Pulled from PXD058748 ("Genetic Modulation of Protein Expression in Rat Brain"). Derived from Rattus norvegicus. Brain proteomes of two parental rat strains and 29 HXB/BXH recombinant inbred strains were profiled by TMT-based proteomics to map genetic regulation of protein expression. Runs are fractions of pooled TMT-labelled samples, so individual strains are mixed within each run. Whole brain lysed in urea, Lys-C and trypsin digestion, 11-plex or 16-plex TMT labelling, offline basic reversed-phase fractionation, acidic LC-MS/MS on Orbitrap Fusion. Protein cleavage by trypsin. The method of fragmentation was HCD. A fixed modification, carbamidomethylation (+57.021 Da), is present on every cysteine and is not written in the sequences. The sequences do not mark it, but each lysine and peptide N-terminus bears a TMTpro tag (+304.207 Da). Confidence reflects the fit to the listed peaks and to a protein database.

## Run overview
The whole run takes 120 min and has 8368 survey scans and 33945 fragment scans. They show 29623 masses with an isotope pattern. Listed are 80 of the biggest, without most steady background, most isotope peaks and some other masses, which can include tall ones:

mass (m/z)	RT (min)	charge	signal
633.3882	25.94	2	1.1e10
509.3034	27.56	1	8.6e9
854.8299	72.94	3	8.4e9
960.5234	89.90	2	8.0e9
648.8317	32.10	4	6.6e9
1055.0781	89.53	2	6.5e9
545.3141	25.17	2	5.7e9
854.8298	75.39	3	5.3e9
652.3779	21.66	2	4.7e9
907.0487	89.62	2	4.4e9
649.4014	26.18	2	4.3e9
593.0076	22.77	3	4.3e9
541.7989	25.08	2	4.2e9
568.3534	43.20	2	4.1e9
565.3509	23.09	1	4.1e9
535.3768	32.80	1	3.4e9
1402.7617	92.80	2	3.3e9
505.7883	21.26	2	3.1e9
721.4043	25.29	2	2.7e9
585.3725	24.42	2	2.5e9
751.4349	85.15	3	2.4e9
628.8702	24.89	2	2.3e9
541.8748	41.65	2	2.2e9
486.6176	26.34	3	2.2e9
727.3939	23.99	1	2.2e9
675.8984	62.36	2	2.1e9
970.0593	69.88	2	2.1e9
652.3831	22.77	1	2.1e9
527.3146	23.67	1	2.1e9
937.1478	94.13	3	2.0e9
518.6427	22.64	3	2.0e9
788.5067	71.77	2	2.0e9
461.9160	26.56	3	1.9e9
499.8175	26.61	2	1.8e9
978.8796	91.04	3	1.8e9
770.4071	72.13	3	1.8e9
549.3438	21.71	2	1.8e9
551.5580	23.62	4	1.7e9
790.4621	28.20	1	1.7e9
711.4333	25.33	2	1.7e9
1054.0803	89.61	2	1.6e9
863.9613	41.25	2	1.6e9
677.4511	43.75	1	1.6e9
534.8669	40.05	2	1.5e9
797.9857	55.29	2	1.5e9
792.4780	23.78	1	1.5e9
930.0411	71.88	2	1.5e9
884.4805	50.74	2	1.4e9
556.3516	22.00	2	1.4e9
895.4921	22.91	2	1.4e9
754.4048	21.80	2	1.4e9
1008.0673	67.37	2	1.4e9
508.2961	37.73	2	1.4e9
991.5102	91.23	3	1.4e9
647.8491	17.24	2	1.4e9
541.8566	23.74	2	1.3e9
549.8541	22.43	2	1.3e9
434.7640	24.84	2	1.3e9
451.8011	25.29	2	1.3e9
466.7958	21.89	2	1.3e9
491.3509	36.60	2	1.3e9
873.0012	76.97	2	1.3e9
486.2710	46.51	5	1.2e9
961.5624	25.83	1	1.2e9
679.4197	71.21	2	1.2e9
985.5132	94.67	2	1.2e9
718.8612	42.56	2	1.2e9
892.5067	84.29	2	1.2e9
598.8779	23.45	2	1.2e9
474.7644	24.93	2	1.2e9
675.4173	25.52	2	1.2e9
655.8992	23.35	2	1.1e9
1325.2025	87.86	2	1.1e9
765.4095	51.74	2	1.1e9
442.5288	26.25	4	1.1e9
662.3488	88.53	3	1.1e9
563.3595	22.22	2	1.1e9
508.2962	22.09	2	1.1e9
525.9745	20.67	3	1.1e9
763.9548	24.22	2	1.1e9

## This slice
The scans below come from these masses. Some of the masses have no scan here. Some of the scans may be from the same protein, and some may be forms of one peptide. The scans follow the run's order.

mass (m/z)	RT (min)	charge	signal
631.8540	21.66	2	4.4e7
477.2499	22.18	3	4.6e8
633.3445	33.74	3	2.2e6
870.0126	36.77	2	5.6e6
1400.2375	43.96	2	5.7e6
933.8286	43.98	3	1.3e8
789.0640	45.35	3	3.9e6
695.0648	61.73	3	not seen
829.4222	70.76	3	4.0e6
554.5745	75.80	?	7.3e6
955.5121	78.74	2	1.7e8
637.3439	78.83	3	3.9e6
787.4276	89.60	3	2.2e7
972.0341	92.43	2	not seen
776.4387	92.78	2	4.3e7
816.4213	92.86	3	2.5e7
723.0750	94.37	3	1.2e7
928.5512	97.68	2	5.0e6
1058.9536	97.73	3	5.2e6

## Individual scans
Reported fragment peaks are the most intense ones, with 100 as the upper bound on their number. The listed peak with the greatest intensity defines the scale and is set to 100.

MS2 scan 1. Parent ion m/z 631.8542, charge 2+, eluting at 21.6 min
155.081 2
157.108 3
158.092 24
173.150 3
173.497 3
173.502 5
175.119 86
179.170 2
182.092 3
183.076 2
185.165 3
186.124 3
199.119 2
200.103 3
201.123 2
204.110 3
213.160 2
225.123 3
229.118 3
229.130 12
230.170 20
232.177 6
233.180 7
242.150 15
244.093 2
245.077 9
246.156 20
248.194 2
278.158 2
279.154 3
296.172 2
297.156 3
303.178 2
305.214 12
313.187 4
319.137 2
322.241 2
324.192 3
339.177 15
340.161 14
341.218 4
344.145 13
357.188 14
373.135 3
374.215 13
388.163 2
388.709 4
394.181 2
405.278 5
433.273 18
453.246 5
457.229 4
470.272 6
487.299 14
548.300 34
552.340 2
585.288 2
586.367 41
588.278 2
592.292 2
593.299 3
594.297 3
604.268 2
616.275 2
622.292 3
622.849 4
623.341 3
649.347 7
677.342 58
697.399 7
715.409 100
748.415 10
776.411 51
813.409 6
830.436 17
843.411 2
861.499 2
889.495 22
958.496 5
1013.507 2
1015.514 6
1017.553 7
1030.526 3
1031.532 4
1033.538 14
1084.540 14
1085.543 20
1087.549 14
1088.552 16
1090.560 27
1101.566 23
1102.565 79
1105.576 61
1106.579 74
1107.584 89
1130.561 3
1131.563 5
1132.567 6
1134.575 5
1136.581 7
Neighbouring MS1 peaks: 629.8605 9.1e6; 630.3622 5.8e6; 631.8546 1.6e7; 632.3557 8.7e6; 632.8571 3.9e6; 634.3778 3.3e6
Peak labels:
mz,ion
175.119,y1
246.156,y2
374.215,y3
487.299,y4
586.367,y5
715.409,y6
830.436,y7
433.273,b1
548.300,b2
677.342,b3
776.411,b4
889.495,b5
1017.553,b6
157.108,y1-H2O
158.092,y1-NH3
229.130,y2-NH3
357.188,y3-NH3
470.272,y4-NH3
697.399,y6-H2O
813.409,y7-NH3
405.278,a1
649.347,a3
748.415,a4
861.499,a5
622.849,p-H2O 2+
623.341,p-NH3 2+
185.165,internal VL-CO
200.103,internal QA
201.123,internal EV-CO
213.160,internal VL
229.118,internal EV
242.150,internal LQ
245.077,internal DE
313.187,internal LQA
341.218,internal VLQ
344.145,internal DEV
457.229,internal DEVL
305.214,cleaved tag
Shortlist:
1. QDEVLQAR [99%]

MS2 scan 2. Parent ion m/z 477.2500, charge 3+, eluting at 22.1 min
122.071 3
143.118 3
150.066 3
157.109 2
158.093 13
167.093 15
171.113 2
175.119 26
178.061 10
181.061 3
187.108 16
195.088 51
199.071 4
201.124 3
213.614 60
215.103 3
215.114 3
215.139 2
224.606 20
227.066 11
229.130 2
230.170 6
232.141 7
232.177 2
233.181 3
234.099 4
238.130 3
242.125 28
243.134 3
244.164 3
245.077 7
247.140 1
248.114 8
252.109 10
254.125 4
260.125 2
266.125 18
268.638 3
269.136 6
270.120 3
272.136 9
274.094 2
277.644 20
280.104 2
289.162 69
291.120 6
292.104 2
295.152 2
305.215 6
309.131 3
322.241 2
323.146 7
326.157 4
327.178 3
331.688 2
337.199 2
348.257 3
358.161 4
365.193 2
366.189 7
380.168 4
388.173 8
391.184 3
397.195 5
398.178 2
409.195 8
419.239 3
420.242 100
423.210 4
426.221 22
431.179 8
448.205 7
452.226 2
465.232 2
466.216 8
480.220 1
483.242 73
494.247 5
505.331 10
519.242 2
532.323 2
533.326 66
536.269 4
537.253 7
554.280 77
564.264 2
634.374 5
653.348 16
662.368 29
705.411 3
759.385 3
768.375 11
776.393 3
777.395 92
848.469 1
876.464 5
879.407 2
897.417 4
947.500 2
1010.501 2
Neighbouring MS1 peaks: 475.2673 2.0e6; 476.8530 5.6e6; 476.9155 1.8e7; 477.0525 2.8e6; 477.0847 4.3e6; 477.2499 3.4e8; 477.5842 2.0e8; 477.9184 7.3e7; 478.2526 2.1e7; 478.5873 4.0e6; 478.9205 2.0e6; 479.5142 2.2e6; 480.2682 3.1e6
Peak labels:
mz,ion
175.119,y1
232.141,y2
289.162,y3
426.221,y4
213.614,y4 2+
483.242,y5
242.125,y5 2+
554.280,y6
277.644,y6 2+
653.348,y7
327.178,y7 2+
768.375,y8
897.417,y9
1010.501,y10
420.242,b1
533.326,b2
662.368,b3
777.395,b4
876.464,b5
947.500,b6
157.109,y1-H2O
158.093,y1-NH3
215.114,y2-NH3
272.136,y3-NH3
409.195,y4-NH3
466.216,y5-NH3
537.253,y6-NH3
879.407,y9-H2O
759.385,b4-H2O
505.331,a2
634.374,a3
848.469,a5
143.118,internal VA-CO
167.093,internal GH-CO
171.113,internal VA
187.108,internal DV-CO
195.088,internal GH
215.103,internal DV
215.139,internal LE-CO
227.066,internal ED-H2O
243.134,internal LE
245.077,internal ED
252.109,internal GHG
266.125,internal AGH
309.131,internal GHGG
323.146,internal AGHG
358.161,internal LED
365.193,internal VAGH
305.215,cleaved tag
Shortlist:
1. DLEDVAGHGGR [99%]

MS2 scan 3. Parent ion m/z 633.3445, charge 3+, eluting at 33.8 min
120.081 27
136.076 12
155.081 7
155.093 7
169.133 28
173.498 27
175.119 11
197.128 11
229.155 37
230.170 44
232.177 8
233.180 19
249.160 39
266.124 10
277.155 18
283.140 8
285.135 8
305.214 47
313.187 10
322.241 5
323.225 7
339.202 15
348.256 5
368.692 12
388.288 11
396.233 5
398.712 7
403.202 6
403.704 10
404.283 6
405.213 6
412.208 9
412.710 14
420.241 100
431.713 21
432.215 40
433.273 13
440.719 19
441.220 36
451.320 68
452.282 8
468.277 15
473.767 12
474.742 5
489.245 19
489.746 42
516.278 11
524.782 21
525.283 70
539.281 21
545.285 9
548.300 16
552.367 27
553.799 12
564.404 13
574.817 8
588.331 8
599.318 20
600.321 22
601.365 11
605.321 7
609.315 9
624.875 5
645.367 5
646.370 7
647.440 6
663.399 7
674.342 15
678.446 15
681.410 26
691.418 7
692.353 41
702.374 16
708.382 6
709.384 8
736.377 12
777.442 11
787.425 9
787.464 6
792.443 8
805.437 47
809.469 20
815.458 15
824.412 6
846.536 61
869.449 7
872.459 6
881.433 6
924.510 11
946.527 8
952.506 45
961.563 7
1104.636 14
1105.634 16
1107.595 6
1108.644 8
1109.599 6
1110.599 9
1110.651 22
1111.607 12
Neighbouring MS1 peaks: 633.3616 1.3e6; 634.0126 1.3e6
Peak labels:
mz,ion
451.320,y1
552.367,y2
681.410,y3
809.469,y4
946.527,y5
473.767,y5 2+
433.273,b1
548.300,b2
605.321,b3
692.353,b4
805.437,b5
952.506,b6
545.285,b7 2+
609.315,b8 2+
663.399,y3-H2O
792.443,y4-NH3
396.233,y4-H2O 2+
674.342,b4-H2O
787.425,b5-H2O
777.442,a5
924.510,a6
405.213,internal GSLF
120.081,imm. F
305.214,cleaved tag
Shortlist:
1. QDGSLFHQETK [99%]

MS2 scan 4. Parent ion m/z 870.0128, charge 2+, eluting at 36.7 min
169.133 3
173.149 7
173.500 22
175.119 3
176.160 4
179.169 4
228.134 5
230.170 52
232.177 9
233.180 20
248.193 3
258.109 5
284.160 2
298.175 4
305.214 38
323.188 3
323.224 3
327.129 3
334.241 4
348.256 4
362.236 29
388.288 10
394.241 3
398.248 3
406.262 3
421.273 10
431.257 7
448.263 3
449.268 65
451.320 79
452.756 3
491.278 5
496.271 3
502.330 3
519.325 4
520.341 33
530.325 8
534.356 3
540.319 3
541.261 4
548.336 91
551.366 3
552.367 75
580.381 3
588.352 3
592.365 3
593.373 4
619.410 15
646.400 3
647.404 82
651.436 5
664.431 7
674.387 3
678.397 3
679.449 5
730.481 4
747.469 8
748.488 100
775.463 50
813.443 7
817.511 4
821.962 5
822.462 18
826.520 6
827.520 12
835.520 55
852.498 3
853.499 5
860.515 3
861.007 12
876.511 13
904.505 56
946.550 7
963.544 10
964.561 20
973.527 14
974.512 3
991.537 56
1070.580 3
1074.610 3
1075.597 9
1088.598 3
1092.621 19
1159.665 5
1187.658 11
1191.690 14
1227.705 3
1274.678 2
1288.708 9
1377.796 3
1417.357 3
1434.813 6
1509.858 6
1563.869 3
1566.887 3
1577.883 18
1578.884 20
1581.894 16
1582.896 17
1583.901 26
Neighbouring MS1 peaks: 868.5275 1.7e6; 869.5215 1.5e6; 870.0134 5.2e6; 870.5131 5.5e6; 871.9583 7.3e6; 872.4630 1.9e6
Peak labels:
mz,ion
451.320,y1
552.367,y2
651.436,y3
748.488,y4
835.520,y5
964.561,y6
1092.621,y7
1191.690,y8
1377.796,y10
362.236,b1
449.268,b2
548.336,b3
647.404,b4
775.463,b5
904.505,b6
991.537,b7
1088.598,b8
1187.658,b9
1288.708,b10
534.356,y2-H2O
730.481,y4-H2O
817.511,y5-H2O
946.550,y6-H2O
1074.610,y7-H2O
1075.597,y7-NH3
431.257,b2-H2O
530.325,b3-H2O
973.527,b7-H2O
974.512,b7-NH3
1070.580,b8-H2O
334.241,a1
421.273,a2
520.341,a3
619.410,a4
747.469,a5
876.511,a6
963.544,a7
1159.665,a9
861.007,p-H2O 2+
228.134,internal VQ
258.109,internal QE
284.160,internal SPV
298.175,internal PVT
305.214,cleaved tag
Shortlist:
1. GSVVQESPVTK [99%]

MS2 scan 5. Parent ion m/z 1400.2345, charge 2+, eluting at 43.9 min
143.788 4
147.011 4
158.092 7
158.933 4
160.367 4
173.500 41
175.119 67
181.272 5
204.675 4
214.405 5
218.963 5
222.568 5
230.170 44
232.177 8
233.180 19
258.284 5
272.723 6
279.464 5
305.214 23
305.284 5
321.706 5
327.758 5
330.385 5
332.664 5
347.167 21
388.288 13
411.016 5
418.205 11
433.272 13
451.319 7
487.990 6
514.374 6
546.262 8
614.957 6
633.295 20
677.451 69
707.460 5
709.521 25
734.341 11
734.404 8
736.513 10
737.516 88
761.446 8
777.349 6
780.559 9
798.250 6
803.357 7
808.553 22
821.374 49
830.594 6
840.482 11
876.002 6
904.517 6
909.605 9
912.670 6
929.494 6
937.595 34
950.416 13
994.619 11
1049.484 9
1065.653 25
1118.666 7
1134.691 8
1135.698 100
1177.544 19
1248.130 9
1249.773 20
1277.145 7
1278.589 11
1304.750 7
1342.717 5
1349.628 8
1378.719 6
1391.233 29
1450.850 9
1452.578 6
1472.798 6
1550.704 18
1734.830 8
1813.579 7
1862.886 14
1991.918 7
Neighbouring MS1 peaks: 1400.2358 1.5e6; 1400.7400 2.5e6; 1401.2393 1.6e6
Peak labels:
mz,ion
175.119,y1
347.167,y3
418.205,y4
546.262,y5
633.295,y6
734.341,y7
821.374,y8
950.416,y9
1049.484,y10
1177.544,y12
1278.589,y13
1349.628,y14
1550.704,y16
1734.830,y18
1862.886,y20
1991.918,y21
737.516,b1
808.553,b2
937.595,b3
994.619,b4
1065.653,b5
1249.773,b7
1450.850,b9
840.482,b12 2+
876.002,b13 2+
158.092,y1-NH3
803.357,y8-H2O
709.521,a1
780.559,a2
909.605,a3
1391.233,p-H2O 2+
305.214,cleaved tag
Shortlist:
1. KAEGAALSNATGAVESTSQAGDR [99%]

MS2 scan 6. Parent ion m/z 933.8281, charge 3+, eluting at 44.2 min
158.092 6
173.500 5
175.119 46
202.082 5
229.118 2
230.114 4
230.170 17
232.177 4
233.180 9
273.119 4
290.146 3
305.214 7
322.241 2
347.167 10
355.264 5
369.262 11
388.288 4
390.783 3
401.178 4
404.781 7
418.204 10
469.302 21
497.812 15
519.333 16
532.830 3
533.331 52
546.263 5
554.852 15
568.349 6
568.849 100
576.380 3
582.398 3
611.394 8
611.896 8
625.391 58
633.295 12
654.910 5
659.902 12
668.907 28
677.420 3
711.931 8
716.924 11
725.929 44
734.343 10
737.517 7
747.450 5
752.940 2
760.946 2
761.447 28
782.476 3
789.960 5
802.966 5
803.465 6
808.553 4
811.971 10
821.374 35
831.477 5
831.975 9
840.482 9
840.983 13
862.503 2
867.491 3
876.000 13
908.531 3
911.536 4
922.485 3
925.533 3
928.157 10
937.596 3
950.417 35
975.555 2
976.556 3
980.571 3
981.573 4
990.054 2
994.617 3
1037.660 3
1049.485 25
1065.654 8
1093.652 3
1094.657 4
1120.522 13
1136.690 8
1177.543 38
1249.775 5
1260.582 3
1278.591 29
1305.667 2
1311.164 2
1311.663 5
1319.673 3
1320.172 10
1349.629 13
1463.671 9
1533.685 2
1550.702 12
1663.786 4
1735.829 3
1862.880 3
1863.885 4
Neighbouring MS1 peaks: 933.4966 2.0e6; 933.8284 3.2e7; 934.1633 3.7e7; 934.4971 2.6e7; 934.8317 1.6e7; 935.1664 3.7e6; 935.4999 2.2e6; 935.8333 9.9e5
The same neutral mass as scan 5, in a different charge state and at about the same time. Recurring here: that scan's y8, y9, y10, y12, y13, y14, y16 and y20.
Peak labels:
mz,ion
175.119,y1
290.146,y2
347.167,y3
418.204,y4
546.263,y5
633.295,y6
734.343,y7
821.374,y8
950.417,y9
1049.485,y10
1120.522,y11
1177.543,y12
1278.591,y13
1349.629,y14
1463.671,y15
1550.702,y16
1663.786,y17
1862.880,y20
737.517,b1
369.262,b1 2+
808.553,b2
404.781,b2 2+
937.596,b3
469.302,b3 2+
994.617,b4
497.812,b4 2+
1065.654,b5
533.331,b5 2+
1136.690,b6
568.849,b6 2+
1249.775,b7
625.391,b7 2+
668.907,b8 2+
725.929,b9 2+
761.447,b10 2+
811.971,b11 2+
840.482,b12 2+
876.000,b13 2+
925.533,b14 2+
990.054,b15 2+
158.092,y1-NH3
273.119,y2-NH3
401.178,y4-NH3
1260.582,y13-H2O
1533.685,y16-NH3
659.902,b8-H2O 2+
716.924,b9-H2O 2+
752.940,b10-NH3 2+
802.966,b11-H2O 2+
803.465,b11-NH3 2+
831.477,b12-H2O 2+
831.975,b12-NH3 2+
867.491,b13-NH3 2+
1037.660,a5
928.157,p-NH3 3+
202.082,internal SN
229.118,internal VE
230.114,internal ATG
305.214,cleaved tag
840.983,b12 2+ isotope
1863.885,y20 isotope
Shortlist:
1. KAEGAALSNATGAVESTSQAGDR [99%]

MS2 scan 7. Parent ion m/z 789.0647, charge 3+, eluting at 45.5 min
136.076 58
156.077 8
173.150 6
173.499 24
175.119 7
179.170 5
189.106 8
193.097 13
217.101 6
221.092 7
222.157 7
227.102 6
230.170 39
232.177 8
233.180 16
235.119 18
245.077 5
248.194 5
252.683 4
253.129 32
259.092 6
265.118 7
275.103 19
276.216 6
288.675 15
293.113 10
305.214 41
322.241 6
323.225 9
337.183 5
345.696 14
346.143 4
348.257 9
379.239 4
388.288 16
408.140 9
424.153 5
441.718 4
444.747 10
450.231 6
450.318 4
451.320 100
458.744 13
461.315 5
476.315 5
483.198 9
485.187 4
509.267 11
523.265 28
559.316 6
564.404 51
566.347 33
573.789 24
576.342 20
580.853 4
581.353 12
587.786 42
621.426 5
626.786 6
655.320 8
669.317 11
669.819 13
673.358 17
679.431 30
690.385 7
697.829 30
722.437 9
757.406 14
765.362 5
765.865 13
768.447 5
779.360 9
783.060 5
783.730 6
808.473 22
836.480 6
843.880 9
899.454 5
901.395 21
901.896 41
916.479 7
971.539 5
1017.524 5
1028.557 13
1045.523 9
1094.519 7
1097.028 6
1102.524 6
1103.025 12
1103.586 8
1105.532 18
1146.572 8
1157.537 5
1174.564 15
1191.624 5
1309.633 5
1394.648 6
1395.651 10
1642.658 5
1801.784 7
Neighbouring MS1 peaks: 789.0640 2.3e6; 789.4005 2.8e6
Peak labels:
mz,ion
451.320,y1
564.404,y2
679.431,y3
808.473,y4
971.539,y5
1028.557,y6
1191.624,y7
461.315,b1
576.342,b2
288.675,b2 2+
690.385,b3
345.696,b3 2+
916.479,b5
458.744,b5 2+
1045.523,b6
523.265,b6 2+
1174.564,b7
587.786,b7 2+
669.317,b8 2+
1394.648,b9
697.829,b9 2+
779.360,b10 2+
843.880,b11 2+
1801.784,b12
901.395,b12 2+
559.316,b2-NH3
673.358,b3-NH3
337.183,b3-NH3 2+
899.454,b5-NH3
450.231,b5-NH3 2+
1157.537,b7-NH3
1017.524,a6
1146.572,a7
783.060,p-H2O 3+
193.097,internal YG-CO
221.092,internal YG
227.102,internal PE
245.077,internal ED
259.092,internal EE
265.118,internal EY-CO
275.103,internal EY-H2O
293.113,internal EY
408.140,internal YED
485.187,internal PEEE
136.076,imm. Y
305.214,cleaved tag
669.819,b8 2+ isotope
901.896,b12 2+ isotope
1395.651,b9 isotope
Shortlist:
1. RDNPEEEYGYEDLK [99%]

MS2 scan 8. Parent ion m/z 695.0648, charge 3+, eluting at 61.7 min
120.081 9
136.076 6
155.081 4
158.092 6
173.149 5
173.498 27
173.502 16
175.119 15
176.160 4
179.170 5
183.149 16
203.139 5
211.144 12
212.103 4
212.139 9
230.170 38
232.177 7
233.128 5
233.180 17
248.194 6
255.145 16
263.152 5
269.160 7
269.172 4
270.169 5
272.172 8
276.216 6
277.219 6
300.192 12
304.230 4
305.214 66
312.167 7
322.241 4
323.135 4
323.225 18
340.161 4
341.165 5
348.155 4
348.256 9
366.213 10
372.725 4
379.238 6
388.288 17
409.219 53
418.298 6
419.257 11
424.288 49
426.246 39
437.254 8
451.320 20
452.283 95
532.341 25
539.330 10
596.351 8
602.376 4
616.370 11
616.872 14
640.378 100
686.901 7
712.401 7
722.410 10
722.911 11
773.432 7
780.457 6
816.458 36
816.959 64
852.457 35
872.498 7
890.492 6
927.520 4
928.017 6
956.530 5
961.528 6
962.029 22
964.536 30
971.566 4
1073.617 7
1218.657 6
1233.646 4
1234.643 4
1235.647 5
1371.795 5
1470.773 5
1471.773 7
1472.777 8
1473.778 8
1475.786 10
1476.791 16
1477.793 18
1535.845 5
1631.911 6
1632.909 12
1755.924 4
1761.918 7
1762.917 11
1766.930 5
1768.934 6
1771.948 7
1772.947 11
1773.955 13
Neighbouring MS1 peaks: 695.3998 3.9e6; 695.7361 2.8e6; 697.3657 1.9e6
Peak labels:
mz,ion
175.119,y1
272.172,y2
426.246,y4
539.330,y5
270.169,y5 2+
640.378,y6
852.457,y8
1371.795,y10
1631.911,y12
816.458,y12 2+
452.283,b1
712.401,b3
616.370,b5 2+
722.410,b7 2+
158.092,y1-NH3
255.145,y2-NH3
312.167,y3-NH3
409.219,y4-NH3
424.288,a1
348.155,internal PYS
780.457,internal PYSK
120.081,imm. F
136.076,imm. Y
305.214,cleaved tag
616.872,b5 2+ isotope
722.911,b7 2+ isotope
816.959,y12 2+ isotope
1632.909,y12 isotope
Shortlist:
1. FPYSKPDTLPGPR [99%]

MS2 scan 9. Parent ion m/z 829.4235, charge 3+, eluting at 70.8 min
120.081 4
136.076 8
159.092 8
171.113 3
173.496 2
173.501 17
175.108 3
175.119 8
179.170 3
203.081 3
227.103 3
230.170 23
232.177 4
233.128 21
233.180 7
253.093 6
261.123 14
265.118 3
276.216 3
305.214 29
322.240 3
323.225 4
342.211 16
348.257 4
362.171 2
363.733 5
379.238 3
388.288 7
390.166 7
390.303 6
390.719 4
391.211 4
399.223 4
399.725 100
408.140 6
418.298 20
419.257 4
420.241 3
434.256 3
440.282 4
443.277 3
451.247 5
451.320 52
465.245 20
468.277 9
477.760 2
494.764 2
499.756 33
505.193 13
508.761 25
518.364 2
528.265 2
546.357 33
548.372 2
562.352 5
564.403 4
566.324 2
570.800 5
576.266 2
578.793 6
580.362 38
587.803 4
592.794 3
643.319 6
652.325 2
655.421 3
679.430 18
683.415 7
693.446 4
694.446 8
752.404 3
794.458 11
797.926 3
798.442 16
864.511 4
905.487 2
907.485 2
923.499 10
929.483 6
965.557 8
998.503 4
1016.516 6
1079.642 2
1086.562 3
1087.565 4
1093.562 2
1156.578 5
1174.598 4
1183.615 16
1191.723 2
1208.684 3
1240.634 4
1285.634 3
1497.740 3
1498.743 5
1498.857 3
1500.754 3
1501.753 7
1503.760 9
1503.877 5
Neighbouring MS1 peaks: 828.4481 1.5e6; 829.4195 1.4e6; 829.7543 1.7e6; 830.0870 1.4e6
Peak labels:
mz,ion
451.320,y1
580.362,y2
679.430,y3
794.458,y4
923.499,y5
1086.562,y6
1183.615,y7
418.298,b1
546.357,b2
683.415,b3
342.211,b3 2+
798.442,b4
399.725,b4 2+
929.483,b5
465.245,b5 2+
1016.516,b6
508.761,b6 2+
652.325,b8 2+
562.352,y2-H2O
905.487,y5-H2O
390.719,b4-H2O 2+
391.211,b4-NH3 2+
998.503,b6-H2O
499.756,b6-H2O 2+
592.794,b7-H2O 2+
1285.634,b8-H2O
643.319,b8-H2O 2+
390.303,a1
518.364,a2
655.421,a3
233.128,internal PY-CO
253.093,internal HD
261.123,internal PY
362.171,internal TPY
390.166,internal PYE
408.140,internal YED
505.193,internal PYED
136.076,imm. Y
159.092,imm. W
305.214,cleaved tag
1087.565,y6 isotope
Shortlist:
1. LQHDMSWTPYEDVEK [99%]
Likely interfering peptide: NFWVSGLSSTTR [z=2] - y1 175.119, b2 566.324, b3 752.404, y9 907.485, y10 1093.562, y11 1240.634

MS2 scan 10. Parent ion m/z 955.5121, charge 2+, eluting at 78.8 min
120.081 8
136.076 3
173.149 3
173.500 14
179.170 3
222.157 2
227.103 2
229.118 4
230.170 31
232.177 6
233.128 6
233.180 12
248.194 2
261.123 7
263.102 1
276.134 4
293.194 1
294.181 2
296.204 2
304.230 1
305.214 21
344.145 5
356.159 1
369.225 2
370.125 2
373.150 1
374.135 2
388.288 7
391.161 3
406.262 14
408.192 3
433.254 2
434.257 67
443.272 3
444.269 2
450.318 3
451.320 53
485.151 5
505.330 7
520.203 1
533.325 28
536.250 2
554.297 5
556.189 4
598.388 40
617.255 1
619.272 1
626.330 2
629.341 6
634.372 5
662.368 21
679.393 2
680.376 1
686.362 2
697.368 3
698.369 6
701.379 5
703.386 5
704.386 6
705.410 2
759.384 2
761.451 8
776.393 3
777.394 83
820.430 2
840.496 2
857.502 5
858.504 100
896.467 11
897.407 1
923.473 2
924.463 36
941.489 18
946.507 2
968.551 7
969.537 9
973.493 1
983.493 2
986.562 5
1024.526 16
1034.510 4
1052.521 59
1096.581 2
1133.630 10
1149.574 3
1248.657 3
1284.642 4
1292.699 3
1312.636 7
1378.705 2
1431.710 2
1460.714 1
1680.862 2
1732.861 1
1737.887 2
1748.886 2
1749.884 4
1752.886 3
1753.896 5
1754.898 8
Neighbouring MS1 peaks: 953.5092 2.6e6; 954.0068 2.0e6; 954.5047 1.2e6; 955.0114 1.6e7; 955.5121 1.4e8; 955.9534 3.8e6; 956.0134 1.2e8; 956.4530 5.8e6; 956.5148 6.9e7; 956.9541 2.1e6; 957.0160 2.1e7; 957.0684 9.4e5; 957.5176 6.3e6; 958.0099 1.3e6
Peak labels:
mz,ion
451.320,y1
598.388,y2
761.451,y3
858.504,y4
986.562,y5
1133.630,y6
1248.657,y7
434.257,b1
533.325,b2
662.368,b3
777.394,b4
924.463,b5
1052.521,b6
1149.574,b7
1312.636,b8
840.496,y4-H2O
969.537,y5-NH3
759.384,b4-H2O
1034.510,b6-H2O
406.262,a1
505.330,a2
634.372,a3
896.467,a5
1024.526,a6
1284.642,a8
946.507,p-H2O 2+
229.118,internal VE
233.128,internal PY-CO
261.123,internal PY
263.102,internal DF
276.134,internal FQ
344.145,internal VED
391.161,internal DFQ
408.192,internal PYF
520.203,internal EDFQ
536.250,internal FQPY
120.081,imm. F
136.076,imm. Y
305.214,cleaved tag
Shortlist:
1. EVEDFQPYFK [99%]

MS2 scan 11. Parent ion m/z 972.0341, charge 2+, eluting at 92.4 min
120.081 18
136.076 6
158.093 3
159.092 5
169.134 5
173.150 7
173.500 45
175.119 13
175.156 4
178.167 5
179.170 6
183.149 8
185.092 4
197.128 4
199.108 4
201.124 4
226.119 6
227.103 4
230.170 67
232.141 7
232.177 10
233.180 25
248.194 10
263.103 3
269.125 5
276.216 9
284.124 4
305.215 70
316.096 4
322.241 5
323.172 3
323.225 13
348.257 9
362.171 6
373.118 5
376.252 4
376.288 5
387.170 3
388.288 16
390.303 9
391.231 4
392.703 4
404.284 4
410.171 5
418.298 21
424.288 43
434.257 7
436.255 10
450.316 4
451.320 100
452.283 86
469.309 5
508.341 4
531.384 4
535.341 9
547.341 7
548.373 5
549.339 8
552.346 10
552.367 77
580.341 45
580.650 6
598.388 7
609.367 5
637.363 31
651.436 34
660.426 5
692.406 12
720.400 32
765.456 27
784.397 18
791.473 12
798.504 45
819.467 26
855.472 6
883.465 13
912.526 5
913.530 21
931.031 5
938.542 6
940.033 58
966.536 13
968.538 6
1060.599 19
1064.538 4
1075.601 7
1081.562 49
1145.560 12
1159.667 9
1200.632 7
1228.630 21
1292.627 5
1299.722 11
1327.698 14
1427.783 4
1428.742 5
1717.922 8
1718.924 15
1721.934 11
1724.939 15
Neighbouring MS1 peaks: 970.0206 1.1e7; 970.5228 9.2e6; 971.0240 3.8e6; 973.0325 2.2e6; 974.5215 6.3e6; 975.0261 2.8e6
Peak labels:
mz,ion
451.320,y1
552.367,y2
651.436,y3
798.504,y4
913.530,y5
1060.599,y6
1159.667,y7
452.283,b1
580.341,b2
637.363,b3
784.397,b4
883.465,b5
1145.560,b7
1292.627,b8
535.341,y2-NH3
1299.722,y9-CH4SO
1427.783,y10-CH4SO
720.400,b4-CH4SO
819.467,b5-CH4SO
966.536,b6-CH4SO
1081.562,b7-CH4SO
1228.630,b8-CH4SO
1327.698,b9-CH4SO
1428.742,b10-CH4SO
424.288,a1
552.346,a2
609.367,a3
855.472,a5
940.033,p-CH4SO 2+
362.171,internal VFD
410.171,internal FDF
120.081,imm. F
305.215,cleaved tag
Shortlist:
1. FQGM[+15.9949]VFDFVTK [99%]

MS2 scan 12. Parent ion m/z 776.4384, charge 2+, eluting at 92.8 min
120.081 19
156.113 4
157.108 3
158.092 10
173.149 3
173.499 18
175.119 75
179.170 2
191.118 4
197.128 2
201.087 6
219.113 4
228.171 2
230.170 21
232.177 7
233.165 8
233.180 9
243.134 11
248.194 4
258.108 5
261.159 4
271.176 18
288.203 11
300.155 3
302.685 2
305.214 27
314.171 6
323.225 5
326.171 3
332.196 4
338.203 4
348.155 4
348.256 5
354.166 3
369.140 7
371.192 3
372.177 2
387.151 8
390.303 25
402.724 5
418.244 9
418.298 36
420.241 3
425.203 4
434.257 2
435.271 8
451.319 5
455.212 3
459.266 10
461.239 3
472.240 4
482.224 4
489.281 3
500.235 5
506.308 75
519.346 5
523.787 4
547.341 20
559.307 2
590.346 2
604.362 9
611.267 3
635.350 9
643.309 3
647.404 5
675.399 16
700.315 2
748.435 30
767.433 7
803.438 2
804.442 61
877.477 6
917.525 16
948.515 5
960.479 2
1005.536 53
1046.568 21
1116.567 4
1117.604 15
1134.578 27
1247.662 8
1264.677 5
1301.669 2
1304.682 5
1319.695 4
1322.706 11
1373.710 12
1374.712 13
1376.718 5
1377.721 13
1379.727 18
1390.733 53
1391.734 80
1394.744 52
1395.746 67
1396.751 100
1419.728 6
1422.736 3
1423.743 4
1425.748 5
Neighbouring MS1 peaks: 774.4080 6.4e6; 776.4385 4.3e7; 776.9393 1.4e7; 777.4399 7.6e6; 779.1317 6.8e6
Peak labels:
mz,ion
175.119,y1
288.203,y2
435.271,y3
506.308,y4
635.350,y5
748.435,y6
877.477,y7
948.515,y8
1005.536,y9
1134.578,y10
418.298,b1
547.341,b2
604.362,b3
675.399,b4
804.442,b5
917.525,b6
1046.568,b7
1117.604,b8
1264.677,b9
157.108,y1-H2O
158.092,y1-NH3
271.176,y2-NH3
418.244,y3-NH3
489.281,y4-NH3
1116.567,y10-H2O
390.303,a1
519.346,a2
647.404,a4
767.433,p-H2O 2+
191.118,internal AF-CO
201.087,internal AE
219.113,internal AF
233.165,internal FL-CO
243.134,internal EI
258.108,internal EGA
261.159,internal FL
314.171,internal AEI
332.196,internal AFL
348.155,internal EAF
354.166,internal EIE-H2O
371.192,internal GAEI
372.177,internal EIE
387.151,internal EGAE
461.239,internal IEAF
120.081,imm. F
305.214,cleaved tag
Shortlist:
1. LEGAEIEAFLR [99%]

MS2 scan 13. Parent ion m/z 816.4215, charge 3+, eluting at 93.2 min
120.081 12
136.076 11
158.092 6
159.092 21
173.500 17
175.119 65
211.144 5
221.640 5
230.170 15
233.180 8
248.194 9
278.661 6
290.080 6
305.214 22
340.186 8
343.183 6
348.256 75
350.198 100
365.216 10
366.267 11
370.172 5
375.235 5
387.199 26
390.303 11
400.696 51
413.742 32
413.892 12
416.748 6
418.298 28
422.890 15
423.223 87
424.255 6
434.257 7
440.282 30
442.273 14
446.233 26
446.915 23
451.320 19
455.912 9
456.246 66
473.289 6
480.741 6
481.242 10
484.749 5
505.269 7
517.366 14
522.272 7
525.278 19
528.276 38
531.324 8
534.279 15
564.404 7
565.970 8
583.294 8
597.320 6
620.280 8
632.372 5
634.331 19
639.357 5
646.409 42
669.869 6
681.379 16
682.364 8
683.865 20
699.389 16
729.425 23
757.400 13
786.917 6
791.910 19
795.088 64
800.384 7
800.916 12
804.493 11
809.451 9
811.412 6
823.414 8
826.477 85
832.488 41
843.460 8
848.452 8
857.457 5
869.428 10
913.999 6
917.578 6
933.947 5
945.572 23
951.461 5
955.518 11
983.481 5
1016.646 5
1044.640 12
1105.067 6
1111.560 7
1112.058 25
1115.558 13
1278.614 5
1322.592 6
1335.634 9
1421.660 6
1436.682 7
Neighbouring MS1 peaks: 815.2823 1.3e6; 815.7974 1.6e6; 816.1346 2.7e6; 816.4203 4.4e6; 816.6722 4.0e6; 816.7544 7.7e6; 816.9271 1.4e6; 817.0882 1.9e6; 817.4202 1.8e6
Peak labels:
mz,ion
175.119,y1
387.199,y3
699.389,y6
350.198,y6 2+
484.749,y9 2+
418.298,b1
517.366,b2
646.409,b3
832.488,b4
945.572,b5
1044.640,b6
158.092,y1-NH3
370.172,y3-NH3
583.294,y5-NH3
681.379,y6-H2O
682.364,y6-NH3
951.461,y9-NH3
620.280,y11-NH3 2+
390.303,a1
804.493,a4
917.578,a5
1016.646,a6
795.088,p-CH4SO 3+
525.278,internal PDVGR
159.092,imm. W
305.214,cleaved tag
Shortlist:
1. LVEWIVM[+15.9949]QCGPDVGRPDR [99%]

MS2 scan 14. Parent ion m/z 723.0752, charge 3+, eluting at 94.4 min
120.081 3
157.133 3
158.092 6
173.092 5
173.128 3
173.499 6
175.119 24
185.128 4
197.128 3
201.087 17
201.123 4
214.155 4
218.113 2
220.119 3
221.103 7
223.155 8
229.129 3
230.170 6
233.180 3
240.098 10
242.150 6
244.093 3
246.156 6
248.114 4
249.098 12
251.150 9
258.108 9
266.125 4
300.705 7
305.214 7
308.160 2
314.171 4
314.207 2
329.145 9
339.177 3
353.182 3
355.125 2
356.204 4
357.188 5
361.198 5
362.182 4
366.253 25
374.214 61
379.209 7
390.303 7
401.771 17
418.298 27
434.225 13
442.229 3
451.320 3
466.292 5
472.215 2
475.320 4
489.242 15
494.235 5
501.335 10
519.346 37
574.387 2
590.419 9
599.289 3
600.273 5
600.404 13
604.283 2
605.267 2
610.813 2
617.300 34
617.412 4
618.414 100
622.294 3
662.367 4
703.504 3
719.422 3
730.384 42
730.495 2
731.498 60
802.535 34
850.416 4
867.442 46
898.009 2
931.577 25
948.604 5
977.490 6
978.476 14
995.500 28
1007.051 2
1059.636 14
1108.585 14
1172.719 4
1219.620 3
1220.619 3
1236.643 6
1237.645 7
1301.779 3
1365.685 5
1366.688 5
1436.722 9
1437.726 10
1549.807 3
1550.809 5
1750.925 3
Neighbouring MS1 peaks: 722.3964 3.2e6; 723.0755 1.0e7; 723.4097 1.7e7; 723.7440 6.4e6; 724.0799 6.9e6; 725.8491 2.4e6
Peak labels:
mz,ion
175.119,y1
246.156,y2
374.214,y3
489.242,y4
617.300,y5
730.384,y6
867.442,y7
434.225,y7 2+
995.500,y8
1108.585,y9
1236.643,y10
1365.685,y11
1436.722,y12
1549.807,y13
418.298,b1
519.346,b2
618.414,b3
731.498,b4
802.535,b5
931.577,b6
1059.636,b7
1172.719,b8
719.422,b10 2+
158.092,y1-NH3
229.129,y2-NH3
356.204,y3-H2O
357.188,y3-NH3
472.215,y4-NH3
599.289,y5-H2O
600.273,y5-NH3
850.416,y7-NH3
977.490,y8-H2O
978.476,y8-NH3
1219.620,y10-NH3
501.335,b2-H2O
600.404,b3-H2O
390.303,a1
590.419,a3
703.504,a4
157.133,internal IA-CO
173.092,internal AE-CO
173.128,internal TV-CO
185.128,internal IA
201.087,internal AE
201.123,internal TV
214.155,internal QI-CO
223.155,internal HL-CO
240.098,internal EQ-H2O
242.150,internal QI
244.093,internal QD
251.150,internal HL
258.108,internal EQ
266.125,internal QH
314.171,internal IAE
314.207,internal TVI
329.145,internal AEQ
379.209,internal IQH
442.229,internal IAEQ
494.235,internal HLQD
305.214,cleaved tag
1220.619,y10-NH3 isotope
1237.645,y10 isotope
1366.688,y11 isotope
1437.726,y12 isotope
1550.809,y13 isotope
Shortlist:
1. LTVIAEQIQHLQDQAR [99%]

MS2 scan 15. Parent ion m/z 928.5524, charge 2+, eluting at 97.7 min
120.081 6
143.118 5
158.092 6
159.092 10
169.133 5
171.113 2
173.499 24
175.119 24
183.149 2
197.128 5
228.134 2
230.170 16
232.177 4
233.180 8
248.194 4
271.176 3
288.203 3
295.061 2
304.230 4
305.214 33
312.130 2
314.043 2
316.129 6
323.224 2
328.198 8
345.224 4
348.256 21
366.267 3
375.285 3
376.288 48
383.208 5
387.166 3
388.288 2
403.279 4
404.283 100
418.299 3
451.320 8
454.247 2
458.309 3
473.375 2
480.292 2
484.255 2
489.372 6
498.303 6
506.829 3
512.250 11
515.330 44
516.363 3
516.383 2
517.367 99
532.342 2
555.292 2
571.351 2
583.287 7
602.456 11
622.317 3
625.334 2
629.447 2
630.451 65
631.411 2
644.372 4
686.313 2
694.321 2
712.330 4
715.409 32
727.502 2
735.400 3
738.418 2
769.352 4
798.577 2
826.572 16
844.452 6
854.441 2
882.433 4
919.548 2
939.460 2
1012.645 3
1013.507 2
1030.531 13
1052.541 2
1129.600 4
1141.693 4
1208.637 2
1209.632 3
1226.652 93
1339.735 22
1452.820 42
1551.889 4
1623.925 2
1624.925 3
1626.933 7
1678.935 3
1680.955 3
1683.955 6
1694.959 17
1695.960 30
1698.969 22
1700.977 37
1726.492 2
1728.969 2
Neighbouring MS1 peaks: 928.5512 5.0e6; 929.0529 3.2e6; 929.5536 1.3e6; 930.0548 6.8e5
Peak labels:
mz,ion
175.119,y1
288.203,y2
345.224,y3
458.309,y4
515.330,y5
644.372,y6
715.409,y7
844.452,y8
1030.531,y9
1129.600,y10
1226.652,y11
1339.735,y12
1452.820,y13
404.283,b1
517.367,b2
630.451,b3
727.502,b4
826.572,b5
1012.645,b6
1141.693,b7
158.092,y1-NH3
271.176,y2-NH3
328.198,y3-NH3
498.303,y5-NH3
1013.507,y9-NH3
1208.637,y11-H2O
1209.632,y11-NH3
376.288,a1
489.372,a2
602.456,a3
798.577,a5
919.548,p-H2O 2+
143.118,internal GL-CO
169.133,internal PV-CO
171.113,internal GL
197.128,internal PV
228.134,internal GLG
316.129,internal WE
383.208,internal PVW
387.166,internal WEA
512.250,internal PVWE
583.287,internal PVWEA
712.330,internal PVWEAE
159.092,imm. W
305.214,cleaved tag
Shortlist:
1. VLLPVWEAEGLGLR [99%]

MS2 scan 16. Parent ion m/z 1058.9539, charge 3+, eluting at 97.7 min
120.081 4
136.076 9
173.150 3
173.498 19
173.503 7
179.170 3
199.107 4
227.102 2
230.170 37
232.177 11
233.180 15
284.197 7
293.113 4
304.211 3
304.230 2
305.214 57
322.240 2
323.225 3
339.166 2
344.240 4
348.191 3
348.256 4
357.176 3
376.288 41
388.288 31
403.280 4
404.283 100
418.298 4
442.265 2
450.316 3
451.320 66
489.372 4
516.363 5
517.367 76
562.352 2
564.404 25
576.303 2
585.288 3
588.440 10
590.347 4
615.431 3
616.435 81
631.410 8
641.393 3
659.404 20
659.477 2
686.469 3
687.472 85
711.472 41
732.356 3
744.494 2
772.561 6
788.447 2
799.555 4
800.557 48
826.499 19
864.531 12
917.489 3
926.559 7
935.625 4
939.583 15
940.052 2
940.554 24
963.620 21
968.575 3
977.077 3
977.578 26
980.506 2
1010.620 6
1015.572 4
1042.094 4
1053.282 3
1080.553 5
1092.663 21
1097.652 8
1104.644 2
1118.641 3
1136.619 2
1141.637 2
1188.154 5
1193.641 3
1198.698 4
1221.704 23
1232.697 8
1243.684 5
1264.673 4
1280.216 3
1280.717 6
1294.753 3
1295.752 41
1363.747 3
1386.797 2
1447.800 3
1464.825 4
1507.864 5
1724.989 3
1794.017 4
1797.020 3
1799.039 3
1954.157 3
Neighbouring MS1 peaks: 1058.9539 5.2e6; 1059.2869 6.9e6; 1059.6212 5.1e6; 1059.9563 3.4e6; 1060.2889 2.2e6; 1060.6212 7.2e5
Peak labels:
mz,ion
451.320,y1
564.404,y2
711.472,y3
826.499,y4
939.583,y5
1010.620,y6
1097.652,y7
1198.698,y8
1295.752,y9
864.531,y10 2+
1954.157,y12
977.578,y12 2+
1042.094,y13 2+
1188.154,y15 2+
1280.216,y17 2+
404.283,b1
517.367,b2
616.435,b3
687.472,b4
800.557,b5
963.620,b6
1092.663,b7
1221.704,b8
1447.800,b10
940.554,b11 2+
1118.641,b15 2+
1232.697,b17 2+
968.575,y12-H2O 2+
376.288,a1
489.372,a2
588.440,a3
659.477,a4
772.561,a5
935.625,a6
1053.282,p-NH3 3+
199.107,internal PT
227.102,internal EP
284.197,internal LVA
293.113,internal YE
348.191,internal ALY
357.176,internal PTSA
562.352,internal EK
585.288,internal PTSALD
631.410,internal KPT
641.393,internal PEK-H2O
659.404,internal PEK
788.447,internal EPEK
120.081,imm. F
136.076,imm. Y
305.214,cleaved tag
1280.717,y17 2+ isotope
Shortlist:
1. VLVALYEEPEKPTSALDFLK [99%]

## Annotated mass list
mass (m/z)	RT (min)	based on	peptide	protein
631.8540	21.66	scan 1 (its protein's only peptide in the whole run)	QDEVLQAR	Myh14 (rests on one peptide)
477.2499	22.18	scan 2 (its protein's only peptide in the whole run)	DLEDVAGHGGR	Cd99 (rests on one peptide)
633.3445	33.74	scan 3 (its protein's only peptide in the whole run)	QDGSLFHQETK	Ktn1 (rests on one peptide)
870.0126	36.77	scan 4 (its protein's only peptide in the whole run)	GSVVQESPVTK	Bltp1 (rests on one peptide)
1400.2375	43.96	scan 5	KAEGAALSNATGAVESTSQAGDR	Pacsin1
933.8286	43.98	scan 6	KAEGAALSNATGAVESTSQAGDR	Pacsin1
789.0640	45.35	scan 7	RDNPEEEYGYEDLK	Hbs1l
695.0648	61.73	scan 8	FPYSKPDTLPGPR	Ablim2
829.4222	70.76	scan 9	LQHDMSWTPYEDVEK	C5h1orf50
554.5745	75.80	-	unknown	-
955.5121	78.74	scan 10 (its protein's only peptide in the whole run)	EVEDFQPYFK	Prxl2a (rests on one peptide)
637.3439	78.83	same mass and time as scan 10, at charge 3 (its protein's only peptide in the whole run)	EVEDFQPYFK	Prxl2a (rests on one peptide)
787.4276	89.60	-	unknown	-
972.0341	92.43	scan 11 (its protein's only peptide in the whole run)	FQGM[+15.9949]VFDFVTK	Scn2a (rests on one peptide)
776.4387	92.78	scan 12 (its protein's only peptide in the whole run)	LEGAEIEAFLR	Plcd3 (rests on one peptide)
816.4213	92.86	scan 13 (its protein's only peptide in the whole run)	LVEWIVM[+15.9949]QCGPDVGRPDR	Tagln (rests on one peptide)
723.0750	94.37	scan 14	LTVIAEQIQHLQDQAR	C5h1orf50
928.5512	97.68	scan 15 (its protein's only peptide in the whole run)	VLLPVWEAEGLGLR	Hectd3 (rests on one peptide)
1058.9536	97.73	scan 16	VLVALYEEPEKPTSALDFLK	Mycbp

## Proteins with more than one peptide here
- Scans 9 and 14: 2 peptides of Similar to human chromosome 1 open reading frame 50 (C5h1orf50, D4A7G9). These scans cover residues 78-93 and 178-192 of its 223 residues.